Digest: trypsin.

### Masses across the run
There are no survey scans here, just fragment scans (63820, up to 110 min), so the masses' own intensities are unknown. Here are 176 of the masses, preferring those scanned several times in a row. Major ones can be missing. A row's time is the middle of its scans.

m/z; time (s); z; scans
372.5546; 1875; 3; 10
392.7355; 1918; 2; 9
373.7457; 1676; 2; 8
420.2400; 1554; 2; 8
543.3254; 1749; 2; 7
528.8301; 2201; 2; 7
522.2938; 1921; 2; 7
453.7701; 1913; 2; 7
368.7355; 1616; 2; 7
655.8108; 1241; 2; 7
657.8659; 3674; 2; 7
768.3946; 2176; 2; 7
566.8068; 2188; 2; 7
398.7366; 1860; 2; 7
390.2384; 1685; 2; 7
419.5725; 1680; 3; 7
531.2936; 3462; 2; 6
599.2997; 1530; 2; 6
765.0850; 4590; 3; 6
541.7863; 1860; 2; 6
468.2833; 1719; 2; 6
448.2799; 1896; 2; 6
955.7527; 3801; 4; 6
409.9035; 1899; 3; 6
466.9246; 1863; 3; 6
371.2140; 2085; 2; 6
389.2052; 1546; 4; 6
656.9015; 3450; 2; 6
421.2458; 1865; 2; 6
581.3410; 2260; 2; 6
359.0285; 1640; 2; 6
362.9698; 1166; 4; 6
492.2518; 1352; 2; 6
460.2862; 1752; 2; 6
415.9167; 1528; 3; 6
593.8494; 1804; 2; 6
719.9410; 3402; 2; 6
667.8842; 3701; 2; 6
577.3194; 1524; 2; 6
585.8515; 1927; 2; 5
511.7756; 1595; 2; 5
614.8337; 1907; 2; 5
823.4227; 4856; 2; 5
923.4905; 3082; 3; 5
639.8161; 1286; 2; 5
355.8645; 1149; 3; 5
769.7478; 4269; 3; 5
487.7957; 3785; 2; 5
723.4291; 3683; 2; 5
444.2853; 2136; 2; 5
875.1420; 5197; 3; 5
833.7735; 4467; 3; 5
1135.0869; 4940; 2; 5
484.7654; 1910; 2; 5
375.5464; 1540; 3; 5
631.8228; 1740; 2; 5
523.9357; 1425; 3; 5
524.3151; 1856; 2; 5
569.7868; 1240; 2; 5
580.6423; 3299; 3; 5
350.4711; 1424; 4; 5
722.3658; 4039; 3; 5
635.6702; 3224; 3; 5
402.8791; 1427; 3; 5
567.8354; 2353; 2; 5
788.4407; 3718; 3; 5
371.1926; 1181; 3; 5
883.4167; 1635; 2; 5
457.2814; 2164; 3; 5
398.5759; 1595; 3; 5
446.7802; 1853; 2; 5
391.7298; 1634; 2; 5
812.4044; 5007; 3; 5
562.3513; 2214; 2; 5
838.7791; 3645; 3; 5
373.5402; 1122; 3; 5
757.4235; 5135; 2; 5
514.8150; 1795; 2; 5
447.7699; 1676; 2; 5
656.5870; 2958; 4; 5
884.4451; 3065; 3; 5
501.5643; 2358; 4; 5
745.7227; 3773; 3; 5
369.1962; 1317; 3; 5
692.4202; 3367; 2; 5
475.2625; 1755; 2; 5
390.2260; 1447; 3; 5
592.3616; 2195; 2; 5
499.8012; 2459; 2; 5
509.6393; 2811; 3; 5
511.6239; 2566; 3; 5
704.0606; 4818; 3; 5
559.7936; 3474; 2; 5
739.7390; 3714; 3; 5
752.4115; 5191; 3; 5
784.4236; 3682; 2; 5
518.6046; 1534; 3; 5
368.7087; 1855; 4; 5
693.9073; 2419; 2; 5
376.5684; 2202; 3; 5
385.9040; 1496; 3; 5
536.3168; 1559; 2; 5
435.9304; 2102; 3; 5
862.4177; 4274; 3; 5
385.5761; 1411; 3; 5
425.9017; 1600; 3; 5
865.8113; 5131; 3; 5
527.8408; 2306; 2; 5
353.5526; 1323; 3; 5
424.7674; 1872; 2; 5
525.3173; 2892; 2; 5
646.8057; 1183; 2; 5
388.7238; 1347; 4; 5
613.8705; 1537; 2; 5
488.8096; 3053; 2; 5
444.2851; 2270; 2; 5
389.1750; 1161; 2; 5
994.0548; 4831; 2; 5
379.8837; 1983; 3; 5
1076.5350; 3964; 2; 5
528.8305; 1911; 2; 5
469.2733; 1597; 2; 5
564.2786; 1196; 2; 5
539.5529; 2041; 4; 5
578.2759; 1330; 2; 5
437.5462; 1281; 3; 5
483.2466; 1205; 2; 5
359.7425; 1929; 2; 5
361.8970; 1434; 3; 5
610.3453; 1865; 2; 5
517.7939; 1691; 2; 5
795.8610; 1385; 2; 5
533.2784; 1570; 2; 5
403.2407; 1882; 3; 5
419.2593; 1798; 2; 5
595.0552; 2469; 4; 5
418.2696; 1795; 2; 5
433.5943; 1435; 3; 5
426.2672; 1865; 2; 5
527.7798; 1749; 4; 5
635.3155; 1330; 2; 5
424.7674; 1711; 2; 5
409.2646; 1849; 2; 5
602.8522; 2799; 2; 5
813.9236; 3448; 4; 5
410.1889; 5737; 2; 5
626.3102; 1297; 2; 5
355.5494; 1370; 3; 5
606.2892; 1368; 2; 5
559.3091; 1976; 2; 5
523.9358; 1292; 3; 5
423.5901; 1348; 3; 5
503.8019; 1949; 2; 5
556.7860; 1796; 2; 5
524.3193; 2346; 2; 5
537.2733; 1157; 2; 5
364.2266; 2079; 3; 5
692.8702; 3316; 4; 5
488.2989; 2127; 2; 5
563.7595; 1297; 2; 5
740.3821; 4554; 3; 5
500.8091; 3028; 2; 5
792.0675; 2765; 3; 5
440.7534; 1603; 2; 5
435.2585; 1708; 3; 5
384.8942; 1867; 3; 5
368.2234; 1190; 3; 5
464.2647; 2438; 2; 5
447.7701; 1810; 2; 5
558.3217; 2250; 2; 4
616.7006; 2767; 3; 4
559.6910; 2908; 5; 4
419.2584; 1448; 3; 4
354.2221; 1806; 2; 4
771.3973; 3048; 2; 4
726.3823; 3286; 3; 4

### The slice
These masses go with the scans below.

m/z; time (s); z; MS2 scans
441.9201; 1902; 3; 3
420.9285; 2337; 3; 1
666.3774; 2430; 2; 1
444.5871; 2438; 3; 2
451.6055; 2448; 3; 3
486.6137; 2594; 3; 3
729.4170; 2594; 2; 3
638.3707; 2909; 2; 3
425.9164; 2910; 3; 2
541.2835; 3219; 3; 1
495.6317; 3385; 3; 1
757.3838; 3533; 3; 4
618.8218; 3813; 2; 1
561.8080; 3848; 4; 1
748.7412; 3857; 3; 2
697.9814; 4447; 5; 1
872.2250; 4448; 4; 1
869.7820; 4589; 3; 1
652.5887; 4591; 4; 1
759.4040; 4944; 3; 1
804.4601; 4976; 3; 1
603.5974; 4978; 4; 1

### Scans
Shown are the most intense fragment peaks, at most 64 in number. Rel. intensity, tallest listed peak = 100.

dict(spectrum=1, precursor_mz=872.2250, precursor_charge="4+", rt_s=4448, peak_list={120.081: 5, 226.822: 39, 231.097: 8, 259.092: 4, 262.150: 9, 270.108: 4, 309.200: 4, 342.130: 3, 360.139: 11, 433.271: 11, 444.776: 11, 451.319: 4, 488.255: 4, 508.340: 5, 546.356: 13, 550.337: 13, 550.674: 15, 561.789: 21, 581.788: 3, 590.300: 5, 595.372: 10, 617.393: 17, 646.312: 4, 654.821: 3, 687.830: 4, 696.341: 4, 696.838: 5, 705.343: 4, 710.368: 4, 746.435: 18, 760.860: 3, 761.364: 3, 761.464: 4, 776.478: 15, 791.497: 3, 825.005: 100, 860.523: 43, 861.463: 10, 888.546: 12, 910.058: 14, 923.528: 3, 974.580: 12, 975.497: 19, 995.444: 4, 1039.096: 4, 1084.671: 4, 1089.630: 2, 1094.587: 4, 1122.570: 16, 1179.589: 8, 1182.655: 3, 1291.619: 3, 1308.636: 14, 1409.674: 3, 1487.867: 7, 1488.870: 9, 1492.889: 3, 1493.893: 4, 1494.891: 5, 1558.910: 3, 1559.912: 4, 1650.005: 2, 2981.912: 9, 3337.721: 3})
Rank 1: [TMTpro]-QLAEDNFGETEEVAPPTLRPVPPVSGK[TMTpro] - near certain, 99%
Interpreted peaks: 120.081 F immonium, 231.097 int. ET, 259.092 int. EE, 342.130 int. ETE-H2O, 360.139 int. ETE, 433.271 b1, 444.776 y6++, 451.319 y1, 508.340 y2, 546.356 b2, 550.337 y13+++, 550.674 y13+++ isotope, 595.372 y3, 617.393 b3, 746.435 b4, 776.478 y12++, 791.497 y5, 825.005 y13++, 860.523 y14++, 861.463 b5, 888.546 y6, 910.058 y15++, 974.580 y16++, 975.497 b6, 1039.096 y17++, 1084.671 y8, 1089.630 y18++, 1122.570 b7, 1179.589 b8, 1182.655 y20++, 1291.619 b9-NH3, 1308.636 b9, 1409.674 b10

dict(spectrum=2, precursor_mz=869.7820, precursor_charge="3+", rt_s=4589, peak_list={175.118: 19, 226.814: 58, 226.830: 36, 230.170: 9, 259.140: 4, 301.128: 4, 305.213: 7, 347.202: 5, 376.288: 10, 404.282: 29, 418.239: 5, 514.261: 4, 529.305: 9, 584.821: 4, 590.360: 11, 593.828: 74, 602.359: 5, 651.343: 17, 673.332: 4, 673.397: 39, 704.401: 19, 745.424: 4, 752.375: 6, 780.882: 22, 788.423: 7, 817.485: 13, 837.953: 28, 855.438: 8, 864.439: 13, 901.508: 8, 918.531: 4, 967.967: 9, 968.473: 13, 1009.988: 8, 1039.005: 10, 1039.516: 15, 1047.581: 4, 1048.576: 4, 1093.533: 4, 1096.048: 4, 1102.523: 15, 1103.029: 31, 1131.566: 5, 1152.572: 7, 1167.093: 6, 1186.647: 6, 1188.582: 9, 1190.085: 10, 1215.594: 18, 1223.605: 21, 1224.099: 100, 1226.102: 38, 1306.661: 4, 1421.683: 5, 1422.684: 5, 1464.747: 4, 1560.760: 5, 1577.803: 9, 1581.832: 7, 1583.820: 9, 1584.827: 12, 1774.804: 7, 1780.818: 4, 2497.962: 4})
Rank 1: [TMTpro]-VWNITEGSDDERIDAAIAATR - near certain, 99%
Interpreted peaks: 175.118 y1, 259.140 y2-NH3, 301.128 int. WN, 305.213 cleaved tag, 347.202 y3, 376.288 a1, 404.282 b1, 418.239 y4, 514.261 int. DERI, 529.305 y10++, 584.821 y11-H2O++, 590.360 b2, 593.828 y11++, 602.359 y6, 651.343 y12++, 673.332 y19+++, 673.397 y7, 704.401 b3, 752.375 y14++, 780.882 y15++, 788.423 y8, 817.485 b4, 901.508 y9, 918.531 b5, 967.967 b14++, 968.473 b14++ isotope, 1039.005 b16++, 1039.516 b16++ isotope, 1047.581 b6, 1048.576 b6 isotope, 1093.533 y20-H2O++, 1102.523 y20++, 1103.029 y20++ isotope, 1186.647 y11, 1306.661 b9, 1421.683 b10, 1422.684 b10 isotope, 1560.760 y15

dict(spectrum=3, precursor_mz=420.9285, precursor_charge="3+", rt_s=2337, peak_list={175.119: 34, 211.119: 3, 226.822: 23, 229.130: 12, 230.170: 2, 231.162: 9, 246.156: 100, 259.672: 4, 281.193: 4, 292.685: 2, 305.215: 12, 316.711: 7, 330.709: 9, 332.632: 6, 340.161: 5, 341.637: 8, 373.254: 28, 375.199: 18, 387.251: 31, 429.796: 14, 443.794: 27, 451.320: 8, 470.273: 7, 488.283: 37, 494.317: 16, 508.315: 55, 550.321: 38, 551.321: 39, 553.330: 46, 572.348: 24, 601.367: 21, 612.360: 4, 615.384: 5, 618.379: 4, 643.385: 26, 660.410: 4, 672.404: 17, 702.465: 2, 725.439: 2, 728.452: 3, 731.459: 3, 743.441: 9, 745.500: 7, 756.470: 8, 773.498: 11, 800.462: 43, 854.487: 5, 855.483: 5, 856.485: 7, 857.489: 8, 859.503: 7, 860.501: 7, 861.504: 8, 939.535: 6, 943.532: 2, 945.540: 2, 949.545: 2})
Rank 1: [TMTpro]-RGAAIIEAR - near certain, 99%
Interpreted peaks: 175.119 y1, 229.130 y2-NH3, 231.162 b1++, 246.156 y2, 259.672 b2++, 305.215 cleaved tag, 330.709 b4++, 375.199 y3, 387.251 b5++, 443.794 b6++, 470.273 y4-H2O, 488.283 y4, 508.315 b7++, 572.348 b3-NH3, 601.367 y5, 643.385 b4-NH3, 660.410 b4, 672.404 y6, 743.441 y7, 745.500 a5, 756.470 b5-NH3, 773.498 b5, 800.462 y8

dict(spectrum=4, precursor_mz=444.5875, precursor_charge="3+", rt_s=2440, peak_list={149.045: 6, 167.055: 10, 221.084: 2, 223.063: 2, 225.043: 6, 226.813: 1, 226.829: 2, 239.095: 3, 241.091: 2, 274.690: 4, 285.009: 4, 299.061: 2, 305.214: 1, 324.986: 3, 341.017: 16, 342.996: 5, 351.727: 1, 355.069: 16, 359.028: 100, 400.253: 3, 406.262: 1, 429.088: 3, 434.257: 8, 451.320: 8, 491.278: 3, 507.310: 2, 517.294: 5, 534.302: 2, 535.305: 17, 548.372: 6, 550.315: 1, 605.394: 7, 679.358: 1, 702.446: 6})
Rank 1: [TMTpro]-SSAEAMK[TMTpro] - very likely, 90%
Interpreted peaks: 305.214 cleaved tag, 451.320 y1, 550.315 b3, 679.358 b4

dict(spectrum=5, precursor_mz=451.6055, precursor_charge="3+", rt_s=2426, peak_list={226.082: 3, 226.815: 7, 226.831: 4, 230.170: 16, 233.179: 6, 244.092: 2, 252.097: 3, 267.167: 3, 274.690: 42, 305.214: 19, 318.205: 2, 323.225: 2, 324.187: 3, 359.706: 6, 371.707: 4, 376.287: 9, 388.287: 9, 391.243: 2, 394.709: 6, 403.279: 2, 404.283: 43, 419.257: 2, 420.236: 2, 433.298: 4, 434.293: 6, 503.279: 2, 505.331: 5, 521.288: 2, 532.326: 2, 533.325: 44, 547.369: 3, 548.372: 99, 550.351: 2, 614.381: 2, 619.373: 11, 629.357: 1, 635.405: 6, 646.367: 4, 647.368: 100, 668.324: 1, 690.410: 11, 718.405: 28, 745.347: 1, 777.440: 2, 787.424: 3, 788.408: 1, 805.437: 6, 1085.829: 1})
Rank 1: [TMTpro]-VENASPK[TMTpro] - very likely, 95%
Interpreted peaks: 226.082 int. EN-H2O, 244.092 int. EN, 274.690 y2++, 305.214 cleaved tag, 318.205 y3++, 376.287 a1, 404.283 b1, 434.293 y1-NH3, 505.331 a2, 533.325 b2, 548.372 y2, 619.373 a3, 629.357 b3-H2O, 635.405 y3, 647.368 b3, 690.410 a4, 718.405 b4, 777.440 a5, 787.424 b5-H2O, 788.408 b5-NH3, 805.437 b5

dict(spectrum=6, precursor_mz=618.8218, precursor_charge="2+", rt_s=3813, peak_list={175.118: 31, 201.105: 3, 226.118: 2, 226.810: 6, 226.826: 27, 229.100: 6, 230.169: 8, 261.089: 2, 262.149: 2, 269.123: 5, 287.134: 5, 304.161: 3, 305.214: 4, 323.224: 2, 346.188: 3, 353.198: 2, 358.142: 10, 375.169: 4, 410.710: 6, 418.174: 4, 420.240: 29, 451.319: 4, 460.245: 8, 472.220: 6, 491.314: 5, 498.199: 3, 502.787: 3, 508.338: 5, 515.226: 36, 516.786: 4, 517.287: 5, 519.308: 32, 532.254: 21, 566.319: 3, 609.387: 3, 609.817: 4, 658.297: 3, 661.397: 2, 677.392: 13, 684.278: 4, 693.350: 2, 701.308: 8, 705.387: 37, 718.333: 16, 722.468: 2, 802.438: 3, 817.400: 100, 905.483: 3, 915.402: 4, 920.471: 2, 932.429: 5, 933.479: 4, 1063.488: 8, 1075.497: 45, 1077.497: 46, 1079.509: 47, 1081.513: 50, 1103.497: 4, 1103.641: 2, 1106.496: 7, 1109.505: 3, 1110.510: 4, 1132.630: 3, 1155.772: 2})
Rank 1: [TMTpro]-DVWPMER - near certain, 99%
Interpreted peaks: 175.118 y1, 201.105 int. PM-CO, 229.100 int. PM, 261.089 int. ME, 287.134 y2-NH3, 304.161 y2, 305.214 cleaved tag, 358.142 int. PME, 418.174 y3-NH3, 420.240 b1, 491.314 a2, 515.226 y4-NH3, 519.308 b2, 532.254 y4, 609.817 prec-H2O++, 677.392 a3, 701.308 y5-NH3, 705.387 b3, 718.333 y5, 802.438 b4, 817.400 y6, 905.483 a5, 933.479 b5

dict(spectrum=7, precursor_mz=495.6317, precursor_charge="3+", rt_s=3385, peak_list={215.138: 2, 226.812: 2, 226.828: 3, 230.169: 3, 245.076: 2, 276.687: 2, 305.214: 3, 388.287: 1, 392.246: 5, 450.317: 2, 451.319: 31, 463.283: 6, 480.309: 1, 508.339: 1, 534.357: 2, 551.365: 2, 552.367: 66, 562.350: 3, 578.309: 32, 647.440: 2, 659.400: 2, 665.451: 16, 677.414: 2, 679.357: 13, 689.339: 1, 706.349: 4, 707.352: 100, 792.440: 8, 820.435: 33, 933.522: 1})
Rank 1: [TMTpro]-SADEIITK[TMTpro] - near certain, 99%
Interpreted peaks: 215.138 int. IT, 245.076 int. DE, 276.687 y2++, 305.214 cleaved tag, 392.246 b1, 451.319 y1, 463.283 b2, 534.357 y2-H2O, 552.367 y2, 578.309 b3, 647.440 y3-H2O, 665.451 y3, 679.357 a4, 689.339 b4-H2O, 707.352 b4, 792.440 a5, 820.435 b5, 933.522 b6

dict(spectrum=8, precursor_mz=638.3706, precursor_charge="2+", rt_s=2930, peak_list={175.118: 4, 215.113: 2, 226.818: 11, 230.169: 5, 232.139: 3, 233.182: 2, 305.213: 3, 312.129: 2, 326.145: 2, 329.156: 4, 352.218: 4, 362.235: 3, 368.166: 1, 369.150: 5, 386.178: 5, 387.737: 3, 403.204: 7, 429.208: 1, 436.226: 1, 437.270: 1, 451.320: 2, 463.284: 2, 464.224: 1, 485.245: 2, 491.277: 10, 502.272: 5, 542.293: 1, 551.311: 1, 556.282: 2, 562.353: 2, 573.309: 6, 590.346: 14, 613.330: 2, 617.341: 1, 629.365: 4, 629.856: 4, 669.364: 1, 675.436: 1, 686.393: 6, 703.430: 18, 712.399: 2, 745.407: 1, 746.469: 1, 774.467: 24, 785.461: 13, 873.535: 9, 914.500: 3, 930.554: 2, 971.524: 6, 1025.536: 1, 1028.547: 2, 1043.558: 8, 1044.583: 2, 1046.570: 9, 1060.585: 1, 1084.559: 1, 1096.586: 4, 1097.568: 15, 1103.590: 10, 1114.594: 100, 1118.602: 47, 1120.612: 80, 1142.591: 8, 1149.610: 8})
Rank 1: [TMTpro]-GEVLAVGNGR - near certain, 99%
Interpreted peaks: 175.118 y1, 215.113 y2-NH3, 232.139 y2, 305.213 cleaved tag, 329.156 y3-NH3, 362.235 b1, 386.178 y4-NH3, 403.204 y4, 463.284 a2, 485.245 y5-NH3, 491.277 b2, 502.272 y5, 556.282 y6-NH3, 562.353 a3, 573.309 y6, 590.346 b3, 629.365 prec-H2O++, 629.856 prec-NH3++, 669.364 y7-NH3, 675.436 a4, 686.393 y7, 703.430 b4, 746.469 a5, 774.467 b5, 785.461 y8, 873.535 b6, 914.500 y9, 930.554 b7

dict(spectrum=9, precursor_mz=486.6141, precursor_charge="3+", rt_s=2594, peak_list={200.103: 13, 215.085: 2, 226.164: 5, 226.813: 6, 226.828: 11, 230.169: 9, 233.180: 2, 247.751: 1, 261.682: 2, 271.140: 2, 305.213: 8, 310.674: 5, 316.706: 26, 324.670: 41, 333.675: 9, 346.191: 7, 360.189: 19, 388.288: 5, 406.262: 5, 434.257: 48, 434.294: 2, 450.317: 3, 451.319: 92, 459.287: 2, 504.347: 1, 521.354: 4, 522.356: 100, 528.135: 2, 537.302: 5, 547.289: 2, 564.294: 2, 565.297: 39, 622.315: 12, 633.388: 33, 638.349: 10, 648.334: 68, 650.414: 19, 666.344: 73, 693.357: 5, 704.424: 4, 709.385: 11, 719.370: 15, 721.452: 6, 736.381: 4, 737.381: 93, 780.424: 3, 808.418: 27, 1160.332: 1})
Rank 1: [TMTpro]-EMTAAQAK[TMTpro] - near certain, 99%
Interpreted peaks: 200.103 int. AQ, 226.164 y1++, 261.682 y2++, 271.140 int. AAQ, 305.213 cleaved tag, 406.262 a1, 434.257 b1, 434.294 y1-NH3, 451.319 y1, 504.347 y2-H2O, 522.356 y2, 537.302 a2, 547.289 b2-H2O, 565.297 b2, 633.388 y3-NH3, 638.349 a3, 648.334 b3-H2O, 650.414 y3, 666.344 b3, 704.424 y4-NH3, 709.385 a4, 719.370 b4-H2O, 721.452 y4, 737.381 b4, 780.424 a5, 808.418 b5

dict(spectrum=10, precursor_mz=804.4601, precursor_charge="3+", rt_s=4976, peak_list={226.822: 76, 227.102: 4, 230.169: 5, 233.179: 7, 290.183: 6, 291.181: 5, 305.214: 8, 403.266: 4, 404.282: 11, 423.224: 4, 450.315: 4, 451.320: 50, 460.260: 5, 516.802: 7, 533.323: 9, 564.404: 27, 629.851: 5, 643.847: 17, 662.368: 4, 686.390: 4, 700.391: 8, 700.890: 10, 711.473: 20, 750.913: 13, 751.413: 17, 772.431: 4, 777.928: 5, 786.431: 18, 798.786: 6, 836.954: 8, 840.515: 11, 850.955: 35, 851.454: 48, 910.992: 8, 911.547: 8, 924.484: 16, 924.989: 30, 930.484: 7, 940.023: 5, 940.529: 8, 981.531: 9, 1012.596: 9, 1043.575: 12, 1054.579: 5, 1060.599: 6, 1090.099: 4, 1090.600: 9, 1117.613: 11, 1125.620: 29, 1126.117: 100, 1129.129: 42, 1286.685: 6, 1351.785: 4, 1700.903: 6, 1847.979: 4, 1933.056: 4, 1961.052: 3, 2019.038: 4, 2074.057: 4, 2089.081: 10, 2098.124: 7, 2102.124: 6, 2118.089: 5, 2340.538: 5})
Rank 1: [TMTpro]-VEERELPELTAEFIK[TMTpro] - near certain, 99%
Interpreted peaks: 305.214 cleaved tag, 404.282 b1, 451.320 y1, 533.323 b2, 564.404 y2, 643.847 b8++, 662.368 b3, 700.391 b9++, 700.890 b9++ isotope, 711.473 y3, 750.913 b10++, 751.413 b10++ isotope, 777.928 b11-NH3++, 786.431 b11++, 798.786 prec-NH3+++, 840.515 y4, 850.955 b12++, 851.454 b12++ isotope, 911.547 y5, 924.484 b13++, 924.989 b13++ isotope, 930.484 b5-NH3, 940.023 y13++, 940.529 y13++ isotope, 1012.596 y6, 1043.575 b6-NH3, 1060.599 b6, 1286.685 b8, 1351.785 y9, 1700.903 b12, 1847.979 b13, 1933.056 a14, 1961.052 b14

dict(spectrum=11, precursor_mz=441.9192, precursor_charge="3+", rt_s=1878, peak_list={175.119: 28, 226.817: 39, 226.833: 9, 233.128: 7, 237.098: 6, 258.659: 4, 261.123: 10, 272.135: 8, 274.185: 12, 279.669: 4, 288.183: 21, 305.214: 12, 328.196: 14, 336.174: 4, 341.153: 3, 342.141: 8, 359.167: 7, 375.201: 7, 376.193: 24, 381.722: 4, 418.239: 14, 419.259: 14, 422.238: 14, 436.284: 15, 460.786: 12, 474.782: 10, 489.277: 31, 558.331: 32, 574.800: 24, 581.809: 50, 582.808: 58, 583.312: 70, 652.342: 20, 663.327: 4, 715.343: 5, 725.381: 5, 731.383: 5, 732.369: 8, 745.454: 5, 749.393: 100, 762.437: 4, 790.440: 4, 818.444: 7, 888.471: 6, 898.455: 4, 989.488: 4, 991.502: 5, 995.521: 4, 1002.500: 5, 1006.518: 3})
Rank 1: [TMTpro]-NRPYLSNR - very likely, 95%
Interpreted peaks: 175.119 y1, 233.128 int. PY-CO, 261.123 int. PY, 272.135 y2-NH3, 279.669 b2-NH3++, 288.183 b2++, 305.214 cleaved tag, 328.196 b3-NH3++, 359.167 y3-NH3, 375.201 y6++, 376.193 y3, 418.239 b4++, 419.259 b1, 474.782 b5++, 489.277 y4, 558.331 b2-NH3, 652.342 y5, 731.383 y6-H2O, 732.369 y6-NH3, 749.393 y6, 818.444 b4-NH3, 888.471 y7-NH3

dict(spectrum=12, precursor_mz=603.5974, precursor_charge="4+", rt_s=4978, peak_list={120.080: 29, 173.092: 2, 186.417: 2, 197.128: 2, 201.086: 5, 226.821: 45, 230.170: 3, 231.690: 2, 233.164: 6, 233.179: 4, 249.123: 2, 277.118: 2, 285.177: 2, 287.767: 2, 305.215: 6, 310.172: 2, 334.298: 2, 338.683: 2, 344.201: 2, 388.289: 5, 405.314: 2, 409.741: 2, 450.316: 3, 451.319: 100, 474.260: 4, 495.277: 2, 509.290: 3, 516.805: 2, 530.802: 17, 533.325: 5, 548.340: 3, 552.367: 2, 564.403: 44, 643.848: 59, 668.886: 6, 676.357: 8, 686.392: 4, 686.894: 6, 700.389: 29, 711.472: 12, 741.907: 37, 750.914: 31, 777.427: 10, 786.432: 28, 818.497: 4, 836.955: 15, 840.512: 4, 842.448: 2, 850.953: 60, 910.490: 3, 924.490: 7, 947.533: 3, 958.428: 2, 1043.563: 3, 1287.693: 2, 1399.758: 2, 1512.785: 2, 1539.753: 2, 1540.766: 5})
The same neutral mass as scan 10, at another charge and at about the same time. Recurring here: that scan's b10++, b11++, b12++, b13++, y1, y2, y3 and y4.
Rank 1: [TMTpro]-VEERELPELTAEFIK[TMTpro] - near certain, 99%
Interpreted peaks: 120.080 F immonium, 173.092 int. TA, 201.086 int. AE, 249.123 int. EF-CO, 277.118 int. EF, 305.215 cleaved tag, 409.741 b4++, 451.319 y1, 474.260 b5++, 530.802 b6++, 533.325 b2, 564.403 y2, 643.848 b8++, 700.389 b9++, 711.472 y3, 741.907 b10-H2O++, 750.914 b10++, 777.427 b11-H2O++, 786.432 b11++, 840.512 y4, 842.448 b12-NH3++, 850.953 b12++, 924.490 b13++, 1043.563 b6-NH3

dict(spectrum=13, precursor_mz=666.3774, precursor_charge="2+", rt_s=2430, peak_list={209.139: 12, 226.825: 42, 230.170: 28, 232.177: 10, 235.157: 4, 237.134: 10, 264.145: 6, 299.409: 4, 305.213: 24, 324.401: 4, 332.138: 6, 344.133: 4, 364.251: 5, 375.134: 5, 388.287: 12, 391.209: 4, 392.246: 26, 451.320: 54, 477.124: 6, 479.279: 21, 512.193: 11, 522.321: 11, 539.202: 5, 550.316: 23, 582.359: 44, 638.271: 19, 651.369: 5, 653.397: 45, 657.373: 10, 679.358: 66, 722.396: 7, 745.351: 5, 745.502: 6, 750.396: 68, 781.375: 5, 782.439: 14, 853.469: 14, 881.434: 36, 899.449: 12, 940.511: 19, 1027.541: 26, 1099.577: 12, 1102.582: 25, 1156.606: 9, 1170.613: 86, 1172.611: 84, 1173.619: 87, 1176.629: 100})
The same neutral mass as scan 4, at another charge and at about the same time. Recurring here: that scan's b3, b4 and y1.
Rank 1: [TMTpro]-SSAEAMK[TMTpro] - near certain, 99%
Interpreted peaks: 305.213 cleaved tag, 364.251 a1, 392.246 b1, 451.320 y1, 479.279 b2, 522.321 a3, 550.316 b3, 582.359 y2, 653.397 y3, 657.373 prec-H2O++, 679.358 b4, 722.396 a5, 750.396 b5, 782.439 y4, 853.469 y5, 881.434 b6, 940.511 y6

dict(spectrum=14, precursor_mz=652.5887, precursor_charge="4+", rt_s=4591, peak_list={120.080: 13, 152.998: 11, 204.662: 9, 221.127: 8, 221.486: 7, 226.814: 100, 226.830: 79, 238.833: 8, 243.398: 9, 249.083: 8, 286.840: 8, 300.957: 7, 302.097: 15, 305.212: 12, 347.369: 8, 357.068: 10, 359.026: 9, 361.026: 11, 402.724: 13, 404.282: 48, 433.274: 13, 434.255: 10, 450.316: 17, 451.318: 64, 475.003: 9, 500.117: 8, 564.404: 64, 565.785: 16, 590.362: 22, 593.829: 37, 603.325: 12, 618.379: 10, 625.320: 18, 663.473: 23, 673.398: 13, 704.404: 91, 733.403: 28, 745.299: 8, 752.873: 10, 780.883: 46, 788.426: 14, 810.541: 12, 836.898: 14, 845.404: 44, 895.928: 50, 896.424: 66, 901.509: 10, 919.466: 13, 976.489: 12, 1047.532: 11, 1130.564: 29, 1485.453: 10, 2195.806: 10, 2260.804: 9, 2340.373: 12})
The same neutral mass as scan 2, at another charge and at about the same time. Shared peaks include scan 2's b1, b2, b3, y7, y8, y9, y11++ and y15++.
Rank 1: [TMTpro]-VWNITEGSDDERIDAAIAATR - near certain, 99%
Interpreted peaks: 305.212 cleaved tag, 404.282 b1, 590.362 b2, 593.829 y11++, 673.398 y7, 704.404 b3, 780.883 y15++, 788.426 y8, 836.898 y16-NH3++, 845.404 y16++, 895.928 y17++, 896.424 y17++ isotope, 901.509 y9
Further peaks fit a co-eluting peptide: [TMTpro]-EIADADGATFVLK[TMTpro] [z=3] - 451.318 y1, 564.404 y2, 618.379 b3, 663.473 y3, 733.403 b4, 810.541 y4, 919.466 b6, 976.489 b7, 1047.532 b8

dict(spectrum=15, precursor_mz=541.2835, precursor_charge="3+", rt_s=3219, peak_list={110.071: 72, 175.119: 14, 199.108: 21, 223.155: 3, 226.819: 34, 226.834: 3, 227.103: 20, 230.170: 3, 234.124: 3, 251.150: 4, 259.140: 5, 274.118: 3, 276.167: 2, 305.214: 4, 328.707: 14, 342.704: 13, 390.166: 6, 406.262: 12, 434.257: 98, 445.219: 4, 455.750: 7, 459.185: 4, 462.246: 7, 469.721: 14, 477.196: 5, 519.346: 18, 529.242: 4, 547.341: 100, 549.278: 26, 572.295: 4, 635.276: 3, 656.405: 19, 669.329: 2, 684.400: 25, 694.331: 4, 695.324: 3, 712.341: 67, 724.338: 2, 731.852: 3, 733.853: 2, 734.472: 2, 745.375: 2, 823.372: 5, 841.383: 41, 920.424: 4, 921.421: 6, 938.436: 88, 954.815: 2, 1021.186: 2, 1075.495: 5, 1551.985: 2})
Rank 1: [TMTpro]-ELHPEYSWTR - near certain, 99%
Interpreted peaks: 110.071 H immonium, 175.119 y1, 199.108 int. PE-CO, 223.155 int. LH-CO, 227.103 int. PE, 251.150 int. LH, 259.140 y2-NH3, 274.118 int. SW, 276.167 y2, 305.214 cleaved tag, 342.704 b3++, 390.166 int. PEY, 406.262 a1, 434.257 b1, 445.219 y3-NH3, 455.750 b5++, 462.246 y3, 469.721 y7++, 477.196 int. PEYS, 519.346 a2, 529.242 y8-H2O++, 547.341 b2, 549.278 y4, 656.405 a3, 684.400 b3, 694.331 y5-H2O, 712.341 y5, 823.372 y6-H2O, 841.383 y6, 920.424 y7-H2O, 938.436 y7, 1075.495 y8

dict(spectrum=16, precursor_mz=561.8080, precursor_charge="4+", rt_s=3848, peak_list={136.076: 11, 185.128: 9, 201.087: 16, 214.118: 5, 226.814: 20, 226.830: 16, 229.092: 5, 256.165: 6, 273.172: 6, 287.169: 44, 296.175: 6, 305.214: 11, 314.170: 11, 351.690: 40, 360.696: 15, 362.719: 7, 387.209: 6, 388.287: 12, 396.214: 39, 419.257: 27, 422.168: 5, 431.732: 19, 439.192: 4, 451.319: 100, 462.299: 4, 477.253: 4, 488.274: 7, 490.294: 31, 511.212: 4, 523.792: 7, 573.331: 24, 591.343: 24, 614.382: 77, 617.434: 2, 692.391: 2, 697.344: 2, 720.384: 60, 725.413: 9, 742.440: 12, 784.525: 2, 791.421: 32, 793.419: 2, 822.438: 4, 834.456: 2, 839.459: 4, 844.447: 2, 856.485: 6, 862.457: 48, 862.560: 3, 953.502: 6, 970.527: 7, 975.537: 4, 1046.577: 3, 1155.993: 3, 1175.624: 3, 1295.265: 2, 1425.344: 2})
Rank 1: [TMTpro]-NATEAALAEVNNQYK[TMTpro] - near certain, 99%
Interpreted peaks: 136.076 Y immonium, 185.128 int. AL, 201.087 int. EA, 214.118 int. VN, 229.092 int. NN, 256.165 int. AAL, 305.214 cleaved tag, 314.170 int. LAE, 419.257 b1, 451.319 y1, 462.299 a2, 477.253 y5-NH3++, 490.294 b2, 573.331 b3-H2O, 591.343 b3, 614.382 y2, 692.391 a4, 720.384 b4, 725.413 y3-NH3, 742.440 y3, 791.421 b5, 839.459 y4-NH3, 844.447 b6-H2O, 856.485 y4, 862.457 b6, 953.502 y5-NH3, 970.527 y5, 975.537 b7, 1046.577 b8, 1175.624 b9

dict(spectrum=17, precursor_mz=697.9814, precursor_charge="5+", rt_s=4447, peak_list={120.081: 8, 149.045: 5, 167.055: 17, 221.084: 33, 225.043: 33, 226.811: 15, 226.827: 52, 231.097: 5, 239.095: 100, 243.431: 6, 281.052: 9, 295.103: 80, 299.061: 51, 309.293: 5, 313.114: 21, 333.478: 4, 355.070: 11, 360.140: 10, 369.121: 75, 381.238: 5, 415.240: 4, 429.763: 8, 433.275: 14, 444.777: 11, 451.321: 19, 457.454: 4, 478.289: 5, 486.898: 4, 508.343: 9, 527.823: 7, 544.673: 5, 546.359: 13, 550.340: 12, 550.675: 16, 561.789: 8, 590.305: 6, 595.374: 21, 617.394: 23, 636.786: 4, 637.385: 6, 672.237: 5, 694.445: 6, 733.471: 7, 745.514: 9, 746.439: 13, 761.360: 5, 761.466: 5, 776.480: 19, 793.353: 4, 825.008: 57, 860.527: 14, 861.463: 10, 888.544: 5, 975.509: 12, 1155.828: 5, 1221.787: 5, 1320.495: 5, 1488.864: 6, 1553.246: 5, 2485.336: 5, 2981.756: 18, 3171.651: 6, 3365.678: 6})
The same neutral mass as scan 1, in a different charge state and at about the same time. The peaks in common include that scan's y2, y3, y6, y6++, y12++, y13++, y13+++ and y14++.
Rank 1: [TMTpro]-QLAEDNFGETEEVAPPTLRPVPPVSGK[TMTpro] - near certain, 99%
Interpreted peaks: 120.081 F immonium, 360.140 int. ETE, 433.275 b1, 444.777 y6++, 451.321 y1, 508.343 y2, 546.359 b2, 550.340 y13+++, 550.675 y13+++ isotope, 595.374 y3, 617.394 b3, 694.445 y4, 746.439 b4, 776.480 y12++, 825.008 y13++, 860.527 y14++, 861.463 b5, 888.544 y6, 975.509 b6

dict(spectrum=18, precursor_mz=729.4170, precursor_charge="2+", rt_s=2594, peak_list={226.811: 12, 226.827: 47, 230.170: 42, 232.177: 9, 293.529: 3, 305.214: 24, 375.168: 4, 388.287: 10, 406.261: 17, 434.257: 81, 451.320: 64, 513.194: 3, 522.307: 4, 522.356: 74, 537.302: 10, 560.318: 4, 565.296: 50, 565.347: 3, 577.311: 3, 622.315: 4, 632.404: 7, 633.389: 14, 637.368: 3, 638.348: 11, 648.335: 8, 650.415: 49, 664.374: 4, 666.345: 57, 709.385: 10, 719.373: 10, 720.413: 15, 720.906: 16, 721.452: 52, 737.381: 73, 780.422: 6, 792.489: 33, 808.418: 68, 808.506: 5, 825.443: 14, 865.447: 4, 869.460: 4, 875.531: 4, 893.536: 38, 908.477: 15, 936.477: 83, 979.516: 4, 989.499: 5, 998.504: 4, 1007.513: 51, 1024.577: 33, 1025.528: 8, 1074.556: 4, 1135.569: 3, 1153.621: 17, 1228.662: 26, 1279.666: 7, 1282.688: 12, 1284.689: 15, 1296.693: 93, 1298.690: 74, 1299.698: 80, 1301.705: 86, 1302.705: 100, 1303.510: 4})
The same neutral mass as scan 9, in a different charge state and at about the same time. The peaks in common include scan 9's b2, b3, b4, b5, y1, y2, y3 and y4.
Rank 1: [TMTpro]-EMTAAQAK[TMTpro] - near certain, 99%
Interpreted peaks: 305.214 cleaved tag, 375.168 int. MTAA, 406.261 a1, 434.257 b1, 451.320 y1, 522.356 y2, 537.302 a2, 565.296 b2, 632.404 y3-H2O, 633.389 y3-NH3, 638.348 a3, 648.335 b3-H2O, 650.415 y3, 666.345 b3, 709.385 a4, 719.373 b4-H2O, 720.413 prec-H2O++, 720.906 prec-NH3++, 721.452 y4, 737.381 b4, 780.422 a5, 792.489 y5, 808.418 b5, 875.531 y6-H2O, 893.536 y6, 908.477 a6, 936.477 b6, 979.516 a7, 989.499 b7-H2O, 1007.513 b7, 1024.577 y7

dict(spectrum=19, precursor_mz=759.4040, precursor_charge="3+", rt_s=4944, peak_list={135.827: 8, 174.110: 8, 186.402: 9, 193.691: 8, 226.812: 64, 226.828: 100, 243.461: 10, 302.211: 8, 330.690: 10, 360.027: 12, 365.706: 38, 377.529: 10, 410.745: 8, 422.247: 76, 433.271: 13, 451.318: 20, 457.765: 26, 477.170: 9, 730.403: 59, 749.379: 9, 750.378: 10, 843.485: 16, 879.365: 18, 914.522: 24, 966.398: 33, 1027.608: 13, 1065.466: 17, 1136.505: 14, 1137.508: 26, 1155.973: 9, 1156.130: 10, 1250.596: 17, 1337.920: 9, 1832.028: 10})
Rank 1: [TMTpro]-QPEALALIAVSSETEEER - near certain, 99%
Interpreted peaks: 433.271 b1, 730.403 b4, 843.485 b5, 879.365 y7, 914.522 b6, 966.398 y8, 1027.608 b7, 1065.466 y9, 1136.505 y10

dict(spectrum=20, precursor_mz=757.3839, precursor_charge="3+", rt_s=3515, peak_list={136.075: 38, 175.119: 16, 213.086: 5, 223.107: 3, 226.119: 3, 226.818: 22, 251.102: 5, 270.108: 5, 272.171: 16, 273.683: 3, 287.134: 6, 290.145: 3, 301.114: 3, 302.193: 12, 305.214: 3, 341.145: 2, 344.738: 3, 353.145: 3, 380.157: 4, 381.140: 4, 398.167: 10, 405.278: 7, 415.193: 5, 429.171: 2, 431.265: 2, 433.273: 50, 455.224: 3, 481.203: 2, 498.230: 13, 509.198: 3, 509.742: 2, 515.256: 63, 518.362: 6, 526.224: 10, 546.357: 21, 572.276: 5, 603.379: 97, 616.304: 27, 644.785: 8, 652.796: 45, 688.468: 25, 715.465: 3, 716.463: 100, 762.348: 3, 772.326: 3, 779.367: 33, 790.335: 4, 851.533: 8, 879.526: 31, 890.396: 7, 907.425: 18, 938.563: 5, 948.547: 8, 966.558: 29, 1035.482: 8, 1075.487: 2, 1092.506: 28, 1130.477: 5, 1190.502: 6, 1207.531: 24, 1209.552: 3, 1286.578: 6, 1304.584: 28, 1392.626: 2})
Rank 1: [TMTpro]-QIGIYSPN[Deamidated]GQQYTPQDR - near certain, 99%
Interpreted peaks: 136.075 Y immonium, 175.119 y1, 213.086 int. PN[Deamidated], 223.107 int. YS-CO, 226.119 int. PQ, 251.102 int. YS, 270.108 int. PN[Deamidated]G, 290.145 y2, 301.114 int. N[Deamidated]GQ, 305.214 cleaved tag, 341.145 int. PQD, 398.167 int. PN[Deamidated]GQ, 405.278 a1, 429.171 int. N[Deamidated]GQQ, 433.273 b1, 498.230 y4-NH3, 515.256 y4, 518.362 a2, 526.224 int. PN[Deamidated]GQQ, 546.357 b2, 603.379 b3, 616.304 y5, 652.796 y11++, 688.468 a4, 716.463 b4, 762.348 y6-NH3, 779.367 y6, 851.533 a5, 879.526 b5, 890.396 y7-NH3, 907.425 y7, 938.563 a6, 948.547 b6-H2O, 966.558 b6, 1035.482 y8, 1075.487 y9-NH3, 1092.506 y9, 1190.502 y10-NH3, 1207.531 y10, 1286.578 y11-H2O, 1304.584 y11

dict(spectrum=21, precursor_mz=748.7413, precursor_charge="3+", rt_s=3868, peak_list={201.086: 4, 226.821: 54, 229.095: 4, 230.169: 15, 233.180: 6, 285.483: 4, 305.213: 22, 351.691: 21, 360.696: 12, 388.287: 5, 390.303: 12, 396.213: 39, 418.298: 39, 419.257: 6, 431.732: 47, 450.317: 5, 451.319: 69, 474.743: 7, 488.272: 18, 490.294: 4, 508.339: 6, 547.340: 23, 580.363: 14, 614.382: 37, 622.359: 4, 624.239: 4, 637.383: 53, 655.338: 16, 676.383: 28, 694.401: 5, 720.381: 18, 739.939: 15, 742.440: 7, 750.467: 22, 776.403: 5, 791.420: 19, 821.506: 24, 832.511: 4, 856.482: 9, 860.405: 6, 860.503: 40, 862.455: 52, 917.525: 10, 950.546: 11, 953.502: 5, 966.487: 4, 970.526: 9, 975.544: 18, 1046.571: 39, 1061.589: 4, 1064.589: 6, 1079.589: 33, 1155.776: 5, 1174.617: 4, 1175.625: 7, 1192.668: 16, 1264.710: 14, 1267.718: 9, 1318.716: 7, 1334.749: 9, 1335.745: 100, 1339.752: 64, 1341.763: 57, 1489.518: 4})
Same neutral mass as scan 16, at another charge and at about the same time. The peaks in common include scan 16's b7, b8, b9, y1, y2, y3, y4 and y5.
Rank 1: [TMTpro]-NATEAALAEVNNQYK[TMTpro] - near certain, 99%
Interpreted peaks: 305.213 cleaved tag, 419.257 b1, 451.319 y1, 490.294 b2, 614.382 y2, 720.381 b4, 742.440 y3, 791.420 b5, 856.482 y4, 862.455 b6, 953.502 y5-NH3, 970.526 y5, 975.544 b7, 1046.571 b8, 1175.625 b9
Further peaks fit a co-eluting peptide: [TMTpro]-IEEALGEK[TMTpro] [z=2] - 547.340 b2, 580.363 y2, 637.383 y3, 676.383 b3, 750.467 y4, 821.506 y5, 860.503 b5, 917.525 b6, 950.546 y6, 1079.589 y7

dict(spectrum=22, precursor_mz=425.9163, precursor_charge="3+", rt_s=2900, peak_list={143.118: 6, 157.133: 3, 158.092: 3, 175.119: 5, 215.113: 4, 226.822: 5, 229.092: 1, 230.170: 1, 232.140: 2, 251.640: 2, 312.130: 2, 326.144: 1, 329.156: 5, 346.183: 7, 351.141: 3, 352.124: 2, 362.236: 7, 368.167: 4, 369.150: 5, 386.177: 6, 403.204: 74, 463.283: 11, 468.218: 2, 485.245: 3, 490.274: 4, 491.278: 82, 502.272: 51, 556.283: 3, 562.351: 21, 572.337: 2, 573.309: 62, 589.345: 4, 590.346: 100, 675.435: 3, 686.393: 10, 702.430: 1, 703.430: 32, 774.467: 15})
The same neutral mass as scan 8, at another charge. Shared peaks include that scan's b4, b5, y1, y2, y4, y5, y6 and y7.
Rank 1: [TMTpro]-GEVLAVGNGR - near certain, 99%
Interpreted peaks: 158.092 y1-NH3, 175.119 y1, 215.113 y2-NH3, 229.092 int. GNG, 232.140 y2, 251.640 y5++, 329.156 y3-NH3, 346.183 y3, 362.236 b1, 386.177 y4-NH3, 403.204 y4, 463.283 a2, 485.245 y5-NH3, 491.278 b2, 502.272 y5, 556.283 y6-NH3, 562.351 a3, 572.337 b3-H2O, 573.309 y6, 590.346 b3, 675.435 a4, 686.393 y7, 703.430 b4, 774.467 b5

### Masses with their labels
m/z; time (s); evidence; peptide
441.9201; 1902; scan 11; [TMTpro]-NRPYLSNR
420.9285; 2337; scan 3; [TMTpro]-RGAAIIEAR
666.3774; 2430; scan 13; [TMTpro]-SSAEAMK[TMTpro]
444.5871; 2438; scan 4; [TMTpro]-SSAEAMK[TMTpro]
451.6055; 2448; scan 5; [TMTpro]-VENASPK[TMTpro]
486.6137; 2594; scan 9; [TMTpro]-EMTAAQAK[TMTpro]
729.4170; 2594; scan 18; [TMTpro]-EMTAAQAK[TMTpro]
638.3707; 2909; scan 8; [TMTpro]-GEVLAVGNGR
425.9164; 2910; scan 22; [TMTpro]-GEVLAVGNGR
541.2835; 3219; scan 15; [TMTpro]-ELHPEYSWTR
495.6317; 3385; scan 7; [TMTpro]-SADEIITK[TMTpro]
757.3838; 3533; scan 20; [TMTpro]-QIGIYSPN[Deamidated]GQQYTPQDR
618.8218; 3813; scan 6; [TMTpro]-DVWPMER
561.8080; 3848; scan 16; [TMTpro]-NATEAALAEVNNQYK[TMTpro]
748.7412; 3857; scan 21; [TMTpro]-NATEAALAEVNNQYK[TMTpro]
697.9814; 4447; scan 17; [TMTpro]-QLAEDNFGETEEVAPPTLRPVPPVSGK[TMTpro]
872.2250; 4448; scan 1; [TMTpro]-QLAEDNFGETEEVAPPTLRPVPPVSGK[TMTpro]
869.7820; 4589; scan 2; [TMTpro]-VWNITEGSDDERIDAAIAATR
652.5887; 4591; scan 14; [TMTpro]-VWNITEGSDDERIDAAIAATR
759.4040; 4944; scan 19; [TMTpro]-QPEALALIAVSSETEEER
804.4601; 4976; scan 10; [TMTpro]-VEERELPELTAEFIK[TMTpro]
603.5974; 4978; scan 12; [TMTpro]-VEERELPELTAEFIK[TMTpro]